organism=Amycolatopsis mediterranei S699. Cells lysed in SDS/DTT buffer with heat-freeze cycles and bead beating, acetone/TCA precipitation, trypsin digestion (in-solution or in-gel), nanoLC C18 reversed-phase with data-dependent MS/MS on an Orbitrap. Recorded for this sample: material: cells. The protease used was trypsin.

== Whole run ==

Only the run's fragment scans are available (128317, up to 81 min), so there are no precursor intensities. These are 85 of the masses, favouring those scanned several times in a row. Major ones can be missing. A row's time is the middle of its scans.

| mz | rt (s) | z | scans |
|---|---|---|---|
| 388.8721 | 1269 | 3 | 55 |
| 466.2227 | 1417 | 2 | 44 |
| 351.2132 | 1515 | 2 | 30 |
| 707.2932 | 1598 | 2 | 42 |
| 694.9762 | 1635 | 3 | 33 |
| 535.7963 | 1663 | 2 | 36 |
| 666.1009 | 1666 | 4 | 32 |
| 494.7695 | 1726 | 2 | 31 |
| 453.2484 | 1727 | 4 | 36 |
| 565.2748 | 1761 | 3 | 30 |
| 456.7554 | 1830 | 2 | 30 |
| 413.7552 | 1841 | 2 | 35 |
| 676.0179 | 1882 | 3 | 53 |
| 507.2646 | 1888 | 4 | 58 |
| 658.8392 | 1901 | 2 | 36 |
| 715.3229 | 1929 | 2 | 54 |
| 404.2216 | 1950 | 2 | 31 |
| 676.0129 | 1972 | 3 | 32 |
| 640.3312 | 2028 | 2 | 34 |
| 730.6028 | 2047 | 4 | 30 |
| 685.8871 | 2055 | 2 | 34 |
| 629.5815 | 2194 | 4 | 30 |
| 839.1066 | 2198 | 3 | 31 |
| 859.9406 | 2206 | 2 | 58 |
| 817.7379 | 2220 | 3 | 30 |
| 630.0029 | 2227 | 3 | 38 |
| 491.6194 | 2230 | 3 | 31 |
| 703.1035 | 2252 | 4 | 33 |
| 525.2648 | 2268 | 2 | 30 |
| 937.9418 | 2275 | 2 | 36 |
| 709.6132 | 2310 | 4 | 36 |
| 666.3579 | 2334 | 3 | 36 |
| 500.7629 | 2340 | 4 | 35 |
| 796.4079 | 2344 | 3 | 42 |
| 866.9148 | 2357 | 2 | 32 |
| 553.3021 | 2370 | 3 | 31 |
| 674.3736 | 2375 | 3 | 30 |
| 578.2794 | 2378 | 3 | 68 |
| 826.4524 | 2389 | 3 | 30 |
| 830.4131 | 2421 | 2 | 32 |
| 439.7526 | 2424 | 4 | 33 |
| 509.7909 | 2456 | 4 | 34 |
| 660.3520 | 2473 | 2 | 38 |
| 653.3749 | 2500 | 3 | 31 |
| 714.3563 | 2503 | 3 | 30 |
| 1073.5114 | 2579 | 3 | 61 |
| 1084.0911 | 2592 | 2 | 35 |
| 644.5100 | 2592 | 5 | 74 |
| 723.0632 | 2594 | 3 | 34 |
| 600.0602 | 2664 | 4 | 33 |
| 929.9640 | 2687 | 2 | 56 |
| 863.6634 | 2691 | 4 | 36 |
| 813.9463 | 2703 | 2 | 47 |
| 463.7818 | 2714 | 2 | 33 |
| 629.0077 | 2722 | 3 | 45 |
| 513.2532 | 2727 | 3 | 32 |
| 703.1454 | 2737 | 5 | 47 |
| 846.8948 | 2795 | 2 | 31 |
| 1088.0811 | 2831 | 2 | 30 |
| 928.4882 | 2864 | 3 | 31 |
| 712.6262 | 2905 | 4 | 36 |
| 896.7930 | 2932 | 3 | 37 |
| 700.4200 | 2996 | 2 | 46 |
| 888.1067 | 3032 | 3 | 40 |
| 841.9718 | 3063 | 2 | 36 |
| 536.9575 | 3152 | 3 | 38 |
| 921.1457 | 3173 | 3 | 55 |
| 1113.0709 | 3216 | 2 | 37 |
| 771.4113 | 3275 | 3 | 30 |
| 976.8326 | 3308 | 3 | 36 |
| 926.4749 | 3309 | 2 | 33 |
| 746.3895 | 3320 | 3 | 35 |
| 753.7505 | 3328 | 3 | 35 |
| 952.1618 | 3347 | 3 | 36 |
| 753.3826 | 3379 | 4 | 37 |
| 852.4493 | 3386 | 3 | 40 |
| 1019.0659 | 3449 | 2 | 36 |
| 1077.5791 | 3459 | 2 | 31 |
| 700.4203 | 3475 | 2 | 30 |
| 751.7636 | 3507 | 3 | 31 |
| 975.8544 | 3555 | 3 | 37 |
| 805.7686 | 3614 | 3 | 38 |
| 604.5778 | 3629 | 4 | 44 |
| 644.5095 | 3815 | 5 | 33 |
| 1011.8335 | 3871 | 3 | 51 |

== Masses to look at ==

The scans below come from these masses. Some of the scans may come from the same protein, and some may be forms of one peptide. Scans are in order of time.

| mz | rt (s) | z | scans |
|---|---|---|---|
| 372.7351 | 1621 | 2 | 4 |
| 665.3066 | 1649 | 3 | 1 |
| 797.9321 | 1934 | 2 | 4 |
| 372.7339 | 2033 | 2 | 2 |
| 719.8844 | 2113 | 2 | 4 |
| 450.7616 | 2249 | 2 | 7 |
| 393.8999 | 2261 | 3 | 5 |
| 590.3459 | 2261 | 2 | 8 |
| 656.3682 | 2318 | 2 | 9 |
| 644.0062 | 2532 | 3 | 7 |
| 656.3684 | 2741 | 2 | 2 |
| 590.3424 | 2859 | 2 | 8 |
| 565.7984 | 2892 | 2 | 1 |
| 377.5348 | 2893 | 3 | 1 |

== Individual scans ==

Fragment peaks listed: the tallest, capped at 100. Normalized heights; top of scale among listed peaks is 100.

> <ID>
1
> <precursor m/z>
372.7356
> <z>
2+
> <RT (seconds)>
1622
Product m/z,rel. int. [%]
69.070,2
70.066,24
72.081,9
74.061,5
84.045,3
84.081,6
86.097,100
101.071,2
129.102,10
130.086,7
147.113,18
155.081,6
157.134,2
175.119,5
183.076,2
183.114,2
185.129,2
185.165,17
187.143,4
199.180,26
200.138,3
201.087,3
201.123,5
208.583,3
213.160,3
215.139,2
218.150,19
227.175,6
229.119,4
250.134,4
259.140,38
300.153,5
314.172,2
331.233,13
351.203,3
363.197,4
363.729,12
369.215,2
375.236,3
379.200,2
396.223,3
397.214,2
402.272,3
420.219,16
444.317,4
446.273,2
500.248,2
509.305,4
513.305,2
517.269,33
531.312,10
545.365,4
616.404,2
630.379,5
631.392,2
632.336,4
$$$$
Fragment ions: 147.113: y1 +K, 218.150: y2 +A, 331.233: y3 +L, 444.317: y4 +L, 545.365: y5 +T, 616.404: y6 +A, 129.102: y1-H2O, 130.086: y1-NH3, 200.138: y2-H2O, 201.123: y2-NH3, 183.076: b2-NH3, 396.223: b4-H2O, 509.305: b5-H2O, 101.071: a1, 363.729: prec-H2O^2, 157.134: internal-LA-CO, 185.129: internal-LA, 187.143: internal-TL-CO, 199.180: internal-LL-CO, 215.139: internal-TL, 227.175: internal-LL, 74.061: immonium T, 84.045: immonium Q-NH3, 84.081: immonium K-NH3, 86.097: immonium L/I
Call: QATLLAK (prob. 99%)

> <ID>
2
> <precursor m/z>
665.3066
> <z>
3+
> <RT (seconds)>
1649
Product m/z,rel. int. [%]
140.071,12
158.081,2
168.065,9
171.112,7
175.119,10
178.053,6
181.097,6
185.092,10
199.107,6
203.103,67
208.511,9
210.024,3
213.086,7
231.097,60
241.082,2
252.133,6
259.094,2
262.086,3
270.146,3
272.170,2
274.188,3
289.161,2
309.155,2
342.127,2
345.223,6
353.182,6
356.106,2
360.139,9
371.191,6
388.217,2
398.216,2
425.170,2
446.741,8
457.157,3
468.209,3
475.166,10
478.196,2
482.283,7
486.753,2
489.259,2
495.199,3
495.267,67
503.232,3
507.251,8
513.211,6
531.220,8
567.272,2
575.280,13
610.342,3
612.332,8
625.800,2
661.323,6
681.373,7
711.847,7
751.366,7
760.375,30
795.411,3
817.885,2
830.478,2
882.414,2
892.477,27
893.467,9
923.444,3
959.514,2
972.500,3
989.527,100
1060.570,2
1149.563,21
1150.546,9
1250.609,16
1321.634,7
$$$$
Fragment ions: 175.119: y1 +R, 274.188: y2 +V, 345.223: y3 +A, 482.283: y4 +H, 610.342: y5 +Q, 681.373: y6 +A, 795.411: y7 +N, 398.216: y7^2, 892.477: y8 +P, 446.741: y8^2, 989.527: y9 +P, 495.267: y9^2, 1149.563: y10 +C[+57.0215], 575.280: y10^2, 1250.609: y11 +T, 625.800: y11^2, 1321.634: y12 +A, 661.323: y12^2, 711.847: y13^2 +T, 760.375: y14^2 +P, 817.885: y15^2 +D, 882.414: y16^2 +E, 231.097: b2 +TE, 360.139: b3 +E, 475.166: b4 +D, 972.500: y9-NH3, 486.753: y9-NH3^2, 751.366: y14-H2O^2, 213.086: b2-H2O, 342.127: b3-H2O, 457.157: b4-H2O, 203.103: a2, 171.112: internal-AV, 181.097: internal-PT-H2O, 199.107: internal-PT, 241.082: internal-EE-H2O, 252.133: internal-PTA-H2O, 259.094: internal-EE, 262.086: internal-TC[+57.0215], 270.146: internal-PTA, 309.155: internal-PPN, 371.191: internal-PTAT, 531.220: internal-PTATC[+57.0215]
Call: TEEDPTATC[+57.0215]PPNAQHAVR (prob. 99%)

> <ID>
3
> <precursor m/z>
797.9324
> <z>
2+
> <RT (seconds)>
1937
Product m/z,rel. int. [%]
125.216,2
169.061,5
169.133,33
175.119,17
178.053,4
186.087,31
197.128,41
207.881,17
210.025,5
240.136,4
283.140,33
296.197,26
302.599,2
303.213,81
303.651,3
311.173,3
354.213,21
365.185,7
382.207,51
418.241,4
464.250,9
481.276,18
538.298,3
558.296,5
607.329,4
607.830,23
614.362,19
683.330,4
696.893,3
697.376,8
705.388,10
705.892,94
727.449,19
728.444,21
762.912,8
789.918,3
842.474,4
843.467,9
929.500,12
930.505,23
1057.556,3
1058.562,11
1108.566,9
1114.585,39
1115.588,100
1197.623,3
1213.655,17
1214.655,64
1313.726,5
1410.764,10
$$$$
Fragment ions: 175.119: y1 +R, 303.213: y2 +K, 418.241: y3 +D, 614.362: y5 +PV, 727.449: y6 +L, 842.474: y7 +D, 929.500: y8 +S, 1057.556: y9 +Q, 1114.585: y10 +G, 1213.655: y11 +V, 607.329: y11^2, 705.388: y13^2 +PV, 186.087: b2 +AN, 283.140: b3 +P, 382.207: b4 +V, 481.276: b5 +V, 538.298: b6 +G, 169.061: b2-NH3, 365.185: b4-NH3, 464.250: b5-NH3, 354.213: a4, 169.133: internal-PV-CO, 197.128: internal-PV, 296.197: internal-PVV, 311.173: internal-NPV
Call: ANPVVGQSDLPVDKR (prob. 99%)

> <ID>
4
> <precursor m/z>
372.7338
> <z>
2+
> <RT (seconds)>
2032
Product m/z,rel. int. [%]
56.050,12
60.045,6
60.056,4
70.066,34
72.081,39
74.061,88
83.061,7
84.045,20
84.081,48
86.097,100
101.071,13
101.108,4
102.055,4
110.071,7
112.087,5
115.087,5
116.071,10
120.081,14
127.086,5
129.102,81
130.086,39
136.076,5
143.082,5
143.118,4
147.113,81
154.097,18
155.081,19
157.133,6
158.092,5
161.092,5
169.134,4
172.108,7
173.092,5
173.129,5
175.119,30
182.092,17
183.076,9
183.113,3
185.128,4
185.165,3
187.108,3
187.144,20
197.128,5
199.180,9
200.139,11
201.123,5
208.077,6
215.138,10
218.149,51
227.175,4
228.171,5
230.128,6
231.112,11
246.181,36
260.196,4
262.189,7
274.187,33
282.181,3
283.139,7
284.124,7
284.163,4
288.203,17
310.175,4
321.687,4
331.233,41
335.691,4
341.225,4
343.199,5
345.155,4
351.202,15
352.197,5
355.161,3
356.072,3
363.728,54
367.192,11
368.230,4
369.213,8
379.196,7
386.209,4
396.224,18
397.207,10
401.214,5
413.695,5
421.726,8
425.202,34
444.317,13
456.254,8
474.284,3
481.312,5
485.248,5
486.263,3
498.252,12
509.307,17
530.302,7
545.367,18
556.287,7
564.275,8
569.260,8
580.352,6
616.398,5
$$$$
Same precursor as scan 1, but 7 min later. Shared peaks include scan 1's y1, y2, y3, y4, y5 and y6.
Fragment ions: 147.113: y1 +K, 218.149: y2 +A, 331.233: y3 +L, 444.317: y4 +L, 545.367: y5 +T, 616.398: y6 +A, 129.102: y1-H2O, 130.086: y1-NH3, 200.139: y2-H2O, 201.123: y2-NH3, 182.092: b2-H2O, 183.076: b2-NH3, 283.139: b3-H2O, 284.124: b3-NH3, 396.224: b4-H2O, 397.207: b4-NH3, 509.307: b5-H2O, 101.071: a1, 172.108: a2, 363.728: prec-H2O^2, 74.061: immonium T, 84.045: immonium Q-NH3, 84.081: immonium K-NH3, 86.097: immonium L/I, 101.108: immonium K
Call: QATLLAK (prob. 99%)

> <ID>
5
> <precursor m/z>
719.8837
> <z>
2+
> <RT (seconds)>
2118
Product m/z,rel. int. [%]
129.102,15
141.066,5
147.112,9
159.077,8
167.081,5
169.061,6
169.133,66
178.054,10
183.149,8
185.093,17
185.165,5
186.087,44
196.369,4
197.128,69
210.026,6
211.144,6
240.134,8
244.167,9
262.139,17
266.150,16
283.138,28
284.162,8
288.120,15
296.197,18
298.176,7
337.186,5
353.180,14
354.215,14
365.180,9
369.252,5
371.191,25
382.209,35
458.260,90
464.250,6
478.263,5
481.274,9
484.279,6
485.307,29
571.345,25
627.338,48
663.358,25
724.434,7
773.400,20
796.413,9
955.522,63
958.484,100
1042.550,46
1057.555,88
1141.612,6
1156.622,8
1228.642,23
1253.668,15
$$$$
Relative to scan 3, this peptide measures about 156.10 Da lighter. The peaks in common include that scan's b2, b3, b4 and b5. Moved by the same mass: scan 3's y2 to 147.112 (y1 here), y3 to 262.139 (y2 here), y5 to 458.260 (y4 here), y6 to 571.345 (y5 here), y8 to 773.400 (y7 here).
Fragment ions: 147.112: y1 +K, 262.139: y2 +D, 458.260: y4 +PV, 571.345: y5 +L, 773.400: y7 +SD, 958.484: y9 +GQ, 1057.555: y10 +V, 1156.622: y11 +V, 1253.668: y12 +P, 627.338: y12^2, 186.087: b2 +AN, 283.138: b3 +P, 382.209: b4 +V, 481.274: b5 +V, 129.102: y1-H2O, 169.061: b2-NH3, 365.180: b4-NH3, 464.250: b5-NH3, 354.215: a4, 169.133: internal-PV-CO, 197.128: internal-PV, 296.197: internal-PVV
Call: ANPVVGQSDLPVDK (prob. 99%)
Likely co-fragmented peptide: IPSVSPSATNPGLAK (2+, m/z 719.90): 211.144: b2, 298.176: b3, 484.279: b5, 485.307: y5, 955.522: y10, 1042.550: y11, 1141.612: y12

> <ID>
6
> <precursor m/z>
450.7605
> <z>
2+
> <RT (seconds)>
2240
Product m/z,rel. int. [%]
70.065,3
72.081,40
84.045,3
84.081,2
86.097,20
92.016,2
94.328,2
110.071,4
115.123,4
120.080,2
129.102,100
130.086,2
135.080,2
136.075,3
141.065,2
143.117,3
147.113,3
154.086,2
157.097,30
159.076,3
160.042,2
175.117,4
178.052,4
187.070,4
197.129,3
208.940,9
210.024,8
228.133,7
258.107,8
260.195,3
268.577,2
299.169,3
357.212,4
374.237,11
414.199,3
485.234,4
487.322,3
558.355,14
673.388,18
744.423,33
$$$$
Fragment ions: 147.113: y1 +K, 260.195: y2 +L, 374.237: y3 +N, 487.322: y4 +L, 558.355: y5 +A, 673.388: y6 +D, 744.423: y7 +A, 157.097: b2 +GV, 228.133: b3 +A, 414.199: b5 +DA, 130.086: y1-NH3, 357.212: y3-NH3, 129.102: a2, 159.076: internal-AD-CO, 187.070: internal-AD, 258.107: internal-ADA, 299.169: internal-ALN, 72.081: immonium V, 84.081: immonium K-NH3, 86.097: immonium L/I
Call: GVADALNLK (prob. 99%)

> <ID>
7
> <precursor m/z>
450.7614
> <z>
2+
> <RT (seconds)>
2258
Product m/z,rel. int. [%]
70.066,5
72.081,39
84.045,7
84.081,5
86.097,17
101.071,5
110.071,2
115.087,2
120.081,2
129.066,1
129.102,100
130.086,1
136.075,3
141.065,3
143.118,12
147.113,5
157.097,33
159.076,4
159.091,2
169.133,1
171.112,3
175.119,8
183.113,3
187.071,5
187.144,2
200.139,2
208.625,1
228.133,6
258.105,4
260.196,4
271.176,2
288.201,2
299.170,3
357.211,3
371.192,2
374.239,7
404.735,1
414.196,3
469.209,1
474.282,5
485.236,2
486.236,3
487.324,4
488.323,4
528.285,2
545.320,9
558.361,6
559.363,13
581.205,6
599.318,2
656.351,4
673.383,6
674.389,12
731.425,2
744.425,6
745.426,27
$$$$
Same precursor as scan 6 and at about the same time. Shared peaks include that scan's b5, y1, y2, y3, y4, y5, y6 and y7.
Fragment ions: 147.113: y1 +K, 260.196: y2 +L, 374.239: y3 +N, 487.324: y4 +L, 558.361: y5 +A, 673.383: y6 +D, 744.425: y7 +A, 157.097: b2 +GV, 228.133: b3 +A, 414.196: b5 +DA, 130.086: y1-NH3, 357.211: y3-NH3, 656.351: y6-NH3, 129.102: a2, 200.139: a3, 143.118: internal-VA-CO, 159.076: internal-AD-CO, 171.112: internal-VA, 187.071: internal-AD, 299.170: internal-ALN, 371.192: internal-ADAL, 72.081: immonium V, 84.081: immonium K-NH3, 86.097: immonium L/I
Call: GVADALNLK (prob. 99%)

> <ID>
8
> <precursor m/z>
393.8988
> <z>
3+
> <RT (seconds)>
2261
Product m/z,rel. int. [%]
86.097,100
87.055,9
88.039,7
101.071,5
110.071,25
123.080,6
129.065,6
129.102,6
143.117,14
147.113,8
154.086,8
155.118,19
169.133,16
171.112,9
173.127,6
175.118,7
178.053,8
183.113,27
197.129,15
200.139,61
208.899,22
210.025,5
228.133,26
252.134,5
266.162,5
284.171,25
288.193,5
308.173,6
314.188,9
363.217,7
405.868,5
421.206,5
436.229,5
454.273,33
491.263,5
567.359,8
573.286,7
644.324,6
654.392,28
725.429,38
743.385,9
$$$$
Fragment ions: 147.113: y1 +K, 284.171: y2 +H, 454.273: y4 +GL, 567.359: y5 +L, 654.392: y6 +S, 725.429: y7 +A, 363.217: y7^2, 228.133: b2 +NL, 129.102: y1-H2O, 266.162: y2-H2O, 87.055: a1, 200.139: a2, 101.071: internal-GA-CO, 129.065: internal-GA, 143.117: internal-LG-CO, 171.112: internal-LG, 308.173: internal-GLH, 86.097: immonium L/I, 110.071: immonium H
Call: NLGAVASLGLHK (prob. 99%)

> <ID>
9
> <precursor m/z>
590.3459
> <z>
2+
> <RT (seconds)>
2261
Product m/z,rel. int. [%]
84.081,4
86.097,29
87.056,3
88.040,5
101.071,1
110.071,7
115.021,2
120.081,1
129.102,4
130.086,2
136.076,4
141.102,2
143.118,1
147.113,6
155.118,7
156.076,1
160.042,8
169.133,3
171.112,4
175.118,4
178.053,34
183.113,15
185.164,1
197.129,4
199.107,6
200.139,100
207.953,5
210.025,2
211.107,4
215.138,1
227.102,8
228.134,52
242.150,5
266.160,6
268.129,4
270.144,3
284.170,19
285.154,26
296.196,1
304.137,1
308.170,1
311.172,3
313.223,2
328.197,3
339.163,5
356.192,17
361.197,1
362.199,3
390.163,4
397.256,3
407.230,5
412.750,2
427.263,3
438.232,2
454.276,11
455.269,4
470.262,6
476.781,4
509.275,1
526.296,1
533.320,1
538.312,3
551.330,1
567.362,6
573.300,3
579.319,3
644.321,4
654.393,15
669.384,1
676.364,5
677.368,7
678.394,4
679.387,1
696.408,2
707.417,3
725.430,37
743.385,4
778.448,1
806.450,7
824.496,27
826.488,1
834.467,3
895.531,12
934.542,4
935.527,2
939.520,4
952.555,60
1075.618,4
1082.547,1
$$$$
Same neutral mass as scan 8, at another charge and at about the same time. The peaks in common include that scan's b2, y1, y2, y4, y5, y6 and y7.
Fragment ions: 147.113: y1 +K, 284.170: y2 +H, 397.256: y3 +L, 454.276: y4 +G, 567.362: y5 +L, 654.393: y6 +S, 725.430: y7 +A, 824.496: y8 +V, 412.750: y8^2, 895.531: y9 +A, 952.555: y10 +G, 476.781: y10^2, 533.320: y11^2 +L, 228.134: b2 +NL, 285.154: b3 +G, 356.192: b4 +A, 526.296: b6 +VA, 129.102: y1-H2O, 130.086: y1-NH3, 266.160: y2-H2O, 707.417: y7-H2O, 934.542: y10-H2O, 935.527: y10-NH3, 211.107: b2-NH3, 268.129: b3-NH3, 339.163: b4-NH3, 438.232: b5-NH3, 509.275: b6-NH3, 87.056: a1, 200.139: a2, 328.197: a4, 143.118: internal-LG-CO, 171.112: internal-LG, 242.150: internal-LGA, 308.170: internal-GLH, 84.081: immonium K-NH3, 86.097: immonium L/I, 110.071: immonium H
Call: NLGAVASLGLHK (prob. 99%)

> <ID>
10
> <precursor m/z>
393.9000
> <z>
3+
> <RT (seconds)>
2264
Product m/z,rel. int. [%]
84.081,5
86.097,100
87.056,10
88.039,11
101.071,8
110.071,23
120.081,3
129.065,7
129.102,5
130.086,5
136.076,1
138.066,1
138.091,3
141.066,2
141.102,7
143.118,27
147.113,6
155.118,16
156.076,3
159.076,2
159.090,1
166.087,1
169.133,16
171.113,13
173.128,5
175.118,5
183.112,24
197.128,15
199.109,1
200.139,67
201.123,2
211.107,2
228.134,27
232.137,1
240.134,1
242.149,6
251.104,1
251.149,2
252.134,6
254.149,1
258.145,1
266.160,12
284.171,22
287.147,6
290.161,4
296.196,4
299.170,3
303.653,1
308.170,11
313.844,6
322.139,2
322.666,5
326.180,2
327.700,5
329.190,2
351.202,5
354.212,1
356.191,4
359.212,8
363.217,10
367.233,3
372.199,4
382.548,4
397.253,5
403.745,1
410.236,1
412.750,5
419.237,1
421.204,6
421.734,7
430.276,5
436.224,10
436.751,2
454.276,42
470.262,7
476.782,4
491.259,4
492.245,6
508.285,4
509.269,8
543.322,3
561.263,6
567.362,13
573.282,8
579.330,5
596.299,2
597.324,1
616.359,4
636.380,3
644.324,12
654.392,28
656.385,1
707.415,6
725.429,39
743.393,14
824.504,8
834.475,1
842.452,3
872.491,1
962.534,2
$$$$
Same neutral mass as scan 9, in a different charge state and at about the same time. The peaks in common include that scan's y3, y4, y5, y6, y7, y8, y8^2 and y10^2.
Fragment ions: 147.113: y1 +K, 284.171: y2 +H, 397.253: y3 +L, 454.276: y4 +G, 567.362: y5 +L, 654.392: y6 +S, 327.700: y6^2, 725.429: y7 +A, 363.217: y7^2, 824.504: y8 +V, 412.750: y8^2, 476.782: y10^2 +GA, 228.134: b2 +NL, 356.191: b4 +GA, 129.102: y1-H2O, 130.086: y1-NH3, 266.160: y2-H2O, 636.380: y6-H2O, 707.415: y7-H2O, 354.212: y7-H2O^2, 403.745: y8-H2O^2, 211.107: b2-NH3, 508.285: b6-H2O, 509.269: b6-NH3, 596.299: b7-NH3, 87.056: a1, 200.139: a2, 101.071: internal-GA-CO, 129.065: internal-GA, 141.066: internal-AS-H2O, 143.118: internal-LG-CO, 159.076: internal-AS, 171.113: internal-LG, 173.128: internal-SL-CO, 183.112: internal-SL-H2O, 201.123: internal-SL, 240.134: internal-VAS-H2O, 242.149: internal-LGA, 251.149: internal-LH, 258.145: internal-VAS, 299.170: internal-GAVA, 308.170: internal-GLH, 84.081: immonium K-NH3, 86.097: immonium L/I, 110.071: immonium H
Call: NLGAVASLGLHK (prob. 99%)

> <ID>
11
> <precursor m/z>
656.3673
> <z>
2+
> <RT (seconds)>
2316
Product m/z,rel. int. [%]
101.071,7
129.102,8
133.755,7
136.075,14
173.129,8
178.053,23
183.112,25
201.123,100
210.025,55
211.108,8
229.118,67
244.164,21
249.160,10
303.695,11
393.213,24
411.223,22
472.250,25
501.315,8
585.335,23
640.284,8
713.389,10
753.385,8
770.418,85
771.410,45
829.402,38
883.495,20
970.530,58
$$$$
Fragment ions: 244.164: y2 +PK, 472.250: y4 +NN, 585.335: y5 +I, 713.389: y6 +Q, 770.418: y7 +G, 883.495: y8 +L, 970.530: y9 +S, 229.118: b2 +EV, 129.102: y1-H2O, 753.385: y7-NH3, 211.108: b2-H2O, 411.223: b4-H2O, 201.123: a2, 101.071: immonium Q
Call: EVISLGQINNPK (prob. 99%)

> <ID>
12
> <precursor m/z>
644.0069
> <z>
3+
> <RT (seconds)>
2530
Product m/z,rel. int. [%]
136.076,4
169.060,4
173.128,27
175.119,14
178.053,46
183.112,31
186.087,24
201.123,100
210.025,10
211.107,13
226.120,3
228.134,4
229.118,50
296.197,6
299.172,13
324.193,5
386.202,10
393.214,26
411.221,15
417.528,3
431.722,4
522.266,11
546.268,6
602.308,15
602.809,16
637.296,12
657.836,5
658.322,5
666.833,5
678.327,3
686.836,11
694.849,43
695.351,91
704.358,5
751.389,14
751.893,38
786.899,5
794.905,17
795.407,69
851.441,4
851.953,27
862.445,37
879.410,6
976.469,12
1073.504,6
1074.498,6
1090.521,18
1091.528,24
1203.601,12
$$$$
Against scan 11, the neutral mass is about 618.28 Da heavier. Shared peaks include that scan's b2. Shifted by that mass: that scan's y2 to 862.445 (y7 here), y4 to 1090.521 (y9 here), y5 to 1203.601 (y10 here).
Fragment ions: 175.119: y1 +R, 522.266: y4 +EFA, 637.296: y5 +D, 862.445: y7 +PK, 431.722: y7^2, 976.469: y8 +N, 1090.521: y9 +N, 1203.601: y10 +I, 602.308: y10^2, 694.849: y12^2 +GQ, 751.389: y13^2 +L, 794.905: y14^2 +S, 851.441: y15^2 +I, 229.118: b2 +EV, 1073.504: y9-NH3, 211.107: b2-H2O, 324.193: b3-H2O, 411.221: b4-H2O, 201.123: a2, 186.087: internal-GQ, 228.134: internal-IN, 299.172: internal-LGQ, 386.202: internal-SLGQ, 602.809: y10^2 13C, 1091.528: y9 13C
Call: EVISLGQINNPKDEFAR (prob. 99%)

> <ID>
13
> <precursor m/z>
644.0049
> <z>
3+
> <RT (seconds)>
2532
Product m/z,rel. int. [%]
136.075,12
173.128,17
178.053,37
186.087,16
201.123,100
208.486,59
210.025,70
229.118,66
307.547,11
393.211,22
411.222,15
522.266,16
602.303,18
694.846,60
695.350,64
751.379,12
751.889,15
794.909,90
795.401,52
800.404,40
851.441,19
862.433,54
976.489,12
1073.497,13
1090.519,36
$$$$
Same precursor as scan 12 and at about the same time. Shared peaks include that scan's y7, y8, y9, y10^2, y12^2, y13^2, y14^2 and y15^2.
Fragment ions: 522.266: y4, 862.433: y7 +PKD, 976.489: y8 +N, 1090.519: y9 +N, 602.303: y10^2 +I, 694.846: y12^2 +GQ, 751.379: y13^2 +L, 794.909: y14^2 +S, 851.441: y15^2 +I, 229.118: b2 +EV, 1073.497: y9-NH3, 411.222: b4-H2O, 201.123: a2, 186.087: internal-GQ, 695.350: y12^2 13C
Call: EVISLGQINNPKDEFAR (prob. 99%)

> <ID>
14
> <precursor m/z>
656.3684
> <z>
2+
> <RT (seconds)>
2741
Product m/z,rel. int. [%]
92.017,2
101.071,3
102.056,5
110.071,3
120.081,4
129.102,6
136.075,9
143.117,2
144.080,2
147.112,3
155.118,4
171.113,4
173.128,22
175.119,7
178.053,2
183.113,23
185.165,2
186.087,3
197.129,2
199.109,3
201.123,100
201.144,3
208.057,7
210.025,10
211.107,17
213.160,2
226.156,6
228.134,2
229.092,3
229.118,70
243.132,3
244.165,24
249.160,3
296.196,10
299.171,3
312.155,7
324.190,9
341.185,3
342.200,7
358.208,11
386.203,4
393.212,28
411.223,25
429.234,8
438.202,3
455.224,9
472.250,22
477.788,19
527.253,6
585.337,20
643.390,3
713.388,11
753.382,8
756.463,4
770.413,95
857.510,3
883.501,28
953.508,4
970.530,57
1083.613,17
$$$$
Same precursor as scan 11, but 7 min later. Recurring here: that scan's b2, y2, y4, y5, y6, y7, y8 and y9.
Fragment ions: 147.112: y1 +K, 244.165: y2 +P, 358.208: y3 +N, 472.250: y4 +N, 585.337: y5 +I, 713.388: y6 +Q, 770.413: y7 +G, 883.501: y8 +L, 970.530: y9 +S, 1083.613: y10 +I, 229.118: b2 +EV, 342.200: b3 +I, 429.234: b4 +S, 129.102: y1-H2O, 226.156: y2-H2O, 341.185: y3-NH3, 455.224: y4-NH3, 753.382: y7-NH3, 953.508: y9-NH3, 211.107: b2-H2O, 324.190: b3-H2O, 411.223: b4-H2O, 102.056: a1, 201.123: a2, 143.117: internal-LG-CO, 171.113: internal-LG, 185.165: internal-VI-CO, 186.087: internal-GQ, 213.160: internal-VI, 228.134: internal-IN, 229.092: internal-NN, 299.171: internal-LGQ, 386.203: internal-SLGQ, 101.071: immonium Q
Call: EVISLGQINNPK (prob. 99%)

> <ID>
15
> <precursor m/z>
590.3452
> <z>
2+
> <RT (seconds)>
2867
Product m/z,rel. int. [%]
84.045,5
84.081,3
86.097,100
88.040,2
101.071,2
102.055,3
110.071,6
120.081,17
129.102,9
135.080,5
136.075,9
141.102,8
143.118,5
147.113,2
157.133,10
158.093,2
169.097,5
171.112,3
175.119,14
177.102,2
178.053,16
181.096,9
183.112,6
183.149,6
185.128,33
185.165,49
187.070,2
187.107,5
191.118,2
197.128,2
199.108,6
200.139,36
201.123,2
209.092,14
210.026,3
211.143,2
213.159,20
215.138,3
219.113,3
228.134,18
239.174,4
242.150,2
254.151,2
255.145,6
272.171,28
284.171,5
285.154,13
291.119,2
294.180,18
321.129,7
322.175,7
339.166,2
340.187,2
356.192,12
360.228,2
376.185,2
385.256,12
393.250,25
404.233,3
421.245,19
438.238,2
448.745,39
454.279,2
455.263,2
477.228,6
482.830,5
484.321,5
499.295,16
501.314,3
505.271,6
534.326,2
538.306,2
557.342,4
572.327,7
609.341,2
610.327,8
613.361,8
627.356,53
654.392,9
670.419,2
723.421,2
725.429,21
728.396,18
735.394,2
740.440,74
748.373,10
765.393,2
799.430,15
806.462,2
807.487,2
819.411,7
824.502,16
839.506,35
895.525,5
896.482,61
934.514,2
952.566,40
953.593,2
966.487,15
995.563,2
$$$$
Same neutral mass as scan 8, in a different charge state, but 10 min later. The peaks in common include scan 8's b2, y1, y2, y4, y6 and y7.
Fragment ions: 147.113: y1 +K, 284.171: y2 +H, 454.279: y4 +GL, 654.392: y6 +SL, 725.429: y7 +A, 824.502: y8 +V, 895.525: y9 +A, 952.566: y10 +G, 228.134: b2 +NL, 285.154: b3 +G, 356.192: b4 +A, 455.263: b5 +V, 129.102: y1-H2O, 807.487: y8-NH3, 404.233: y8-NH3^2, 339.166: b4-NH3, 438.238: b5-NH3, 200.139: a2, 242.150: internal-LGA, 84.081: immonium K-NH3, 86.097: immonium L/I, 110.071: immonium H
Call: NLGAVASLGLHK (prob. 95%)
Likely co-fragmented peptide: LAVPADEVPLR (2+, m/z 590.34): 175.119: y1, 185.128: b2, 385.256: y3, 484.321: y4, 613.361: y5, 728.396: y6, 799.430: y7, 896.482: y8

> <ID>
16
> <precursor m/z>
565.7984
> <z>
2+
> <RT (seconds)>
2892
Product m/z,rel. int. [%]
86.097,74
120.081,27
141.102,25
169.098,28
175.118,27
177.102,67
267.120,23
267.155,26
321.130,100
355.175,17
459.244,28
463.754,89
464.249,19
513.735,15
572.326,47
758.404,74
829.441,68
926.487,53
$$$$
Fragment ions: 175.118: y1 +R, 459.244: y3 +FH, 572.326: y4 +L, 758.404: y5 +W, 829.441: y6 +A, 926.487: y7 +P, 463.754: y7^2, 355.175: b4-H2O, 177.102: a2, 141.102: internal-PA-CO, 169.098: internal-PA, 86.097: immonium L/I, 120.081: immonium F
Call: GFPAWLFHR (prob. 99%)

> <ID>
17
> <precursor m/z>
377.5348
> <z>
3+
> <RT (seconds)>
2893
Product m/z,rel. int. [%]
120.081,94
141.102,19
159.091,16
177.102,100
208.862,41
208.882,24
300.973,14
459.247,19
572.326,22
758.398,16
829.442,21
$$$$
The same neutral mass as scan 16, in a different charge state and at about the same time. Recurring here: scan 16's y3, y4, y5 and y6.
Fragment ions: 459.247: y3 +FHR, 572.326: y4 +L, 758.398: y5 +W, 829.442: y6 +A, 177.102: a2, 120.081: immonium F, 159.091: immonium W
Call: GFPAWLFHR (prob. 99%)

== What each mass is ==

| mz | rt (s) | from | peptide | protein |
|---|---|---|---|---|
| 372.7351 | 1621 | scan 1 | QATLLAK | NADH dehydrogenase (A0A9R0UDH5) |
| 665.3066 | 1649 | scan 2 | TEEDPTATC[+57.0215]PPNAQHAVR | NADH dehydrogenase (A0A9R0UDH5) |
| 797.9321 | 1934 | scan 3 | ANPVVGQSDLPVDKR | NADH dehydrogenase (A0A9R0UDH5) |
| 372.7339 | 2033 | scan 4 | QATLLAK | NADH dehydrogenase (A0A9R0UDH5) |
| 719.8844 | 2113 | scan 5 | ANPVVGQSDLPVDK | NADH dehydrogenase (A0A9R0UDH5) |
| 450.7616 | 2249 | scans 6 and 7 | GVADALNLK | NADH dehydrogenase (A0A9R0UDH5) |
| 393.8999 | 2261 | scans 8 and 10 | NLGAVASLGLHK | NADH dehydrogenase (A0A9R0UDH5) |
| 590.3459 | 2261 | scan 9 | NLGAVASLGLHK | NADH dehydrogenase (A0A9R0UDH5) |
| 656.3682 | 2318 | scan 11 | EVISLGQINNPK | NADH dehydrogenase (A0A9R0UDH5) |
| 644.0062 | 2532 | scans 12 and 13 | EVISLGQINNPKDEFAR | NADH dehydrogenase (A0A9R0UDH5) |
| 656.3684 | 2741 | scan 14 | EVISLGQINNPK | NADH dehydrogenase (A0A9R0UDH5) |
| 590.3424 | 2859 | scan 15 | NLGAVASLGLHK | NADH dehydrogenase (A0A9R0UDH5) |
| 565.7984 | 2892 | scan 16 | GFPAWLFHR | NADH dehydrogenase (A0A9R0UDH5) |
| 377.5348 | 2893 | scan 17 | GFPAWLFHR | NADH dehydrogenase (A0A9R0UDH5) |

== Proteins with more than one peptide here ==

- Scans 1, 2, 3, 4, 5, 6, 7, 8, 9, 10, 11, 12, 13, 14, 15, 16 and 17: 9 peptides of NADH dehydrogenase (RAM_42040, A0A9R0UDH5). These scans cover residues 276-290, 322-346, 364-384, 387-395 and 424-440 of its 444 residues.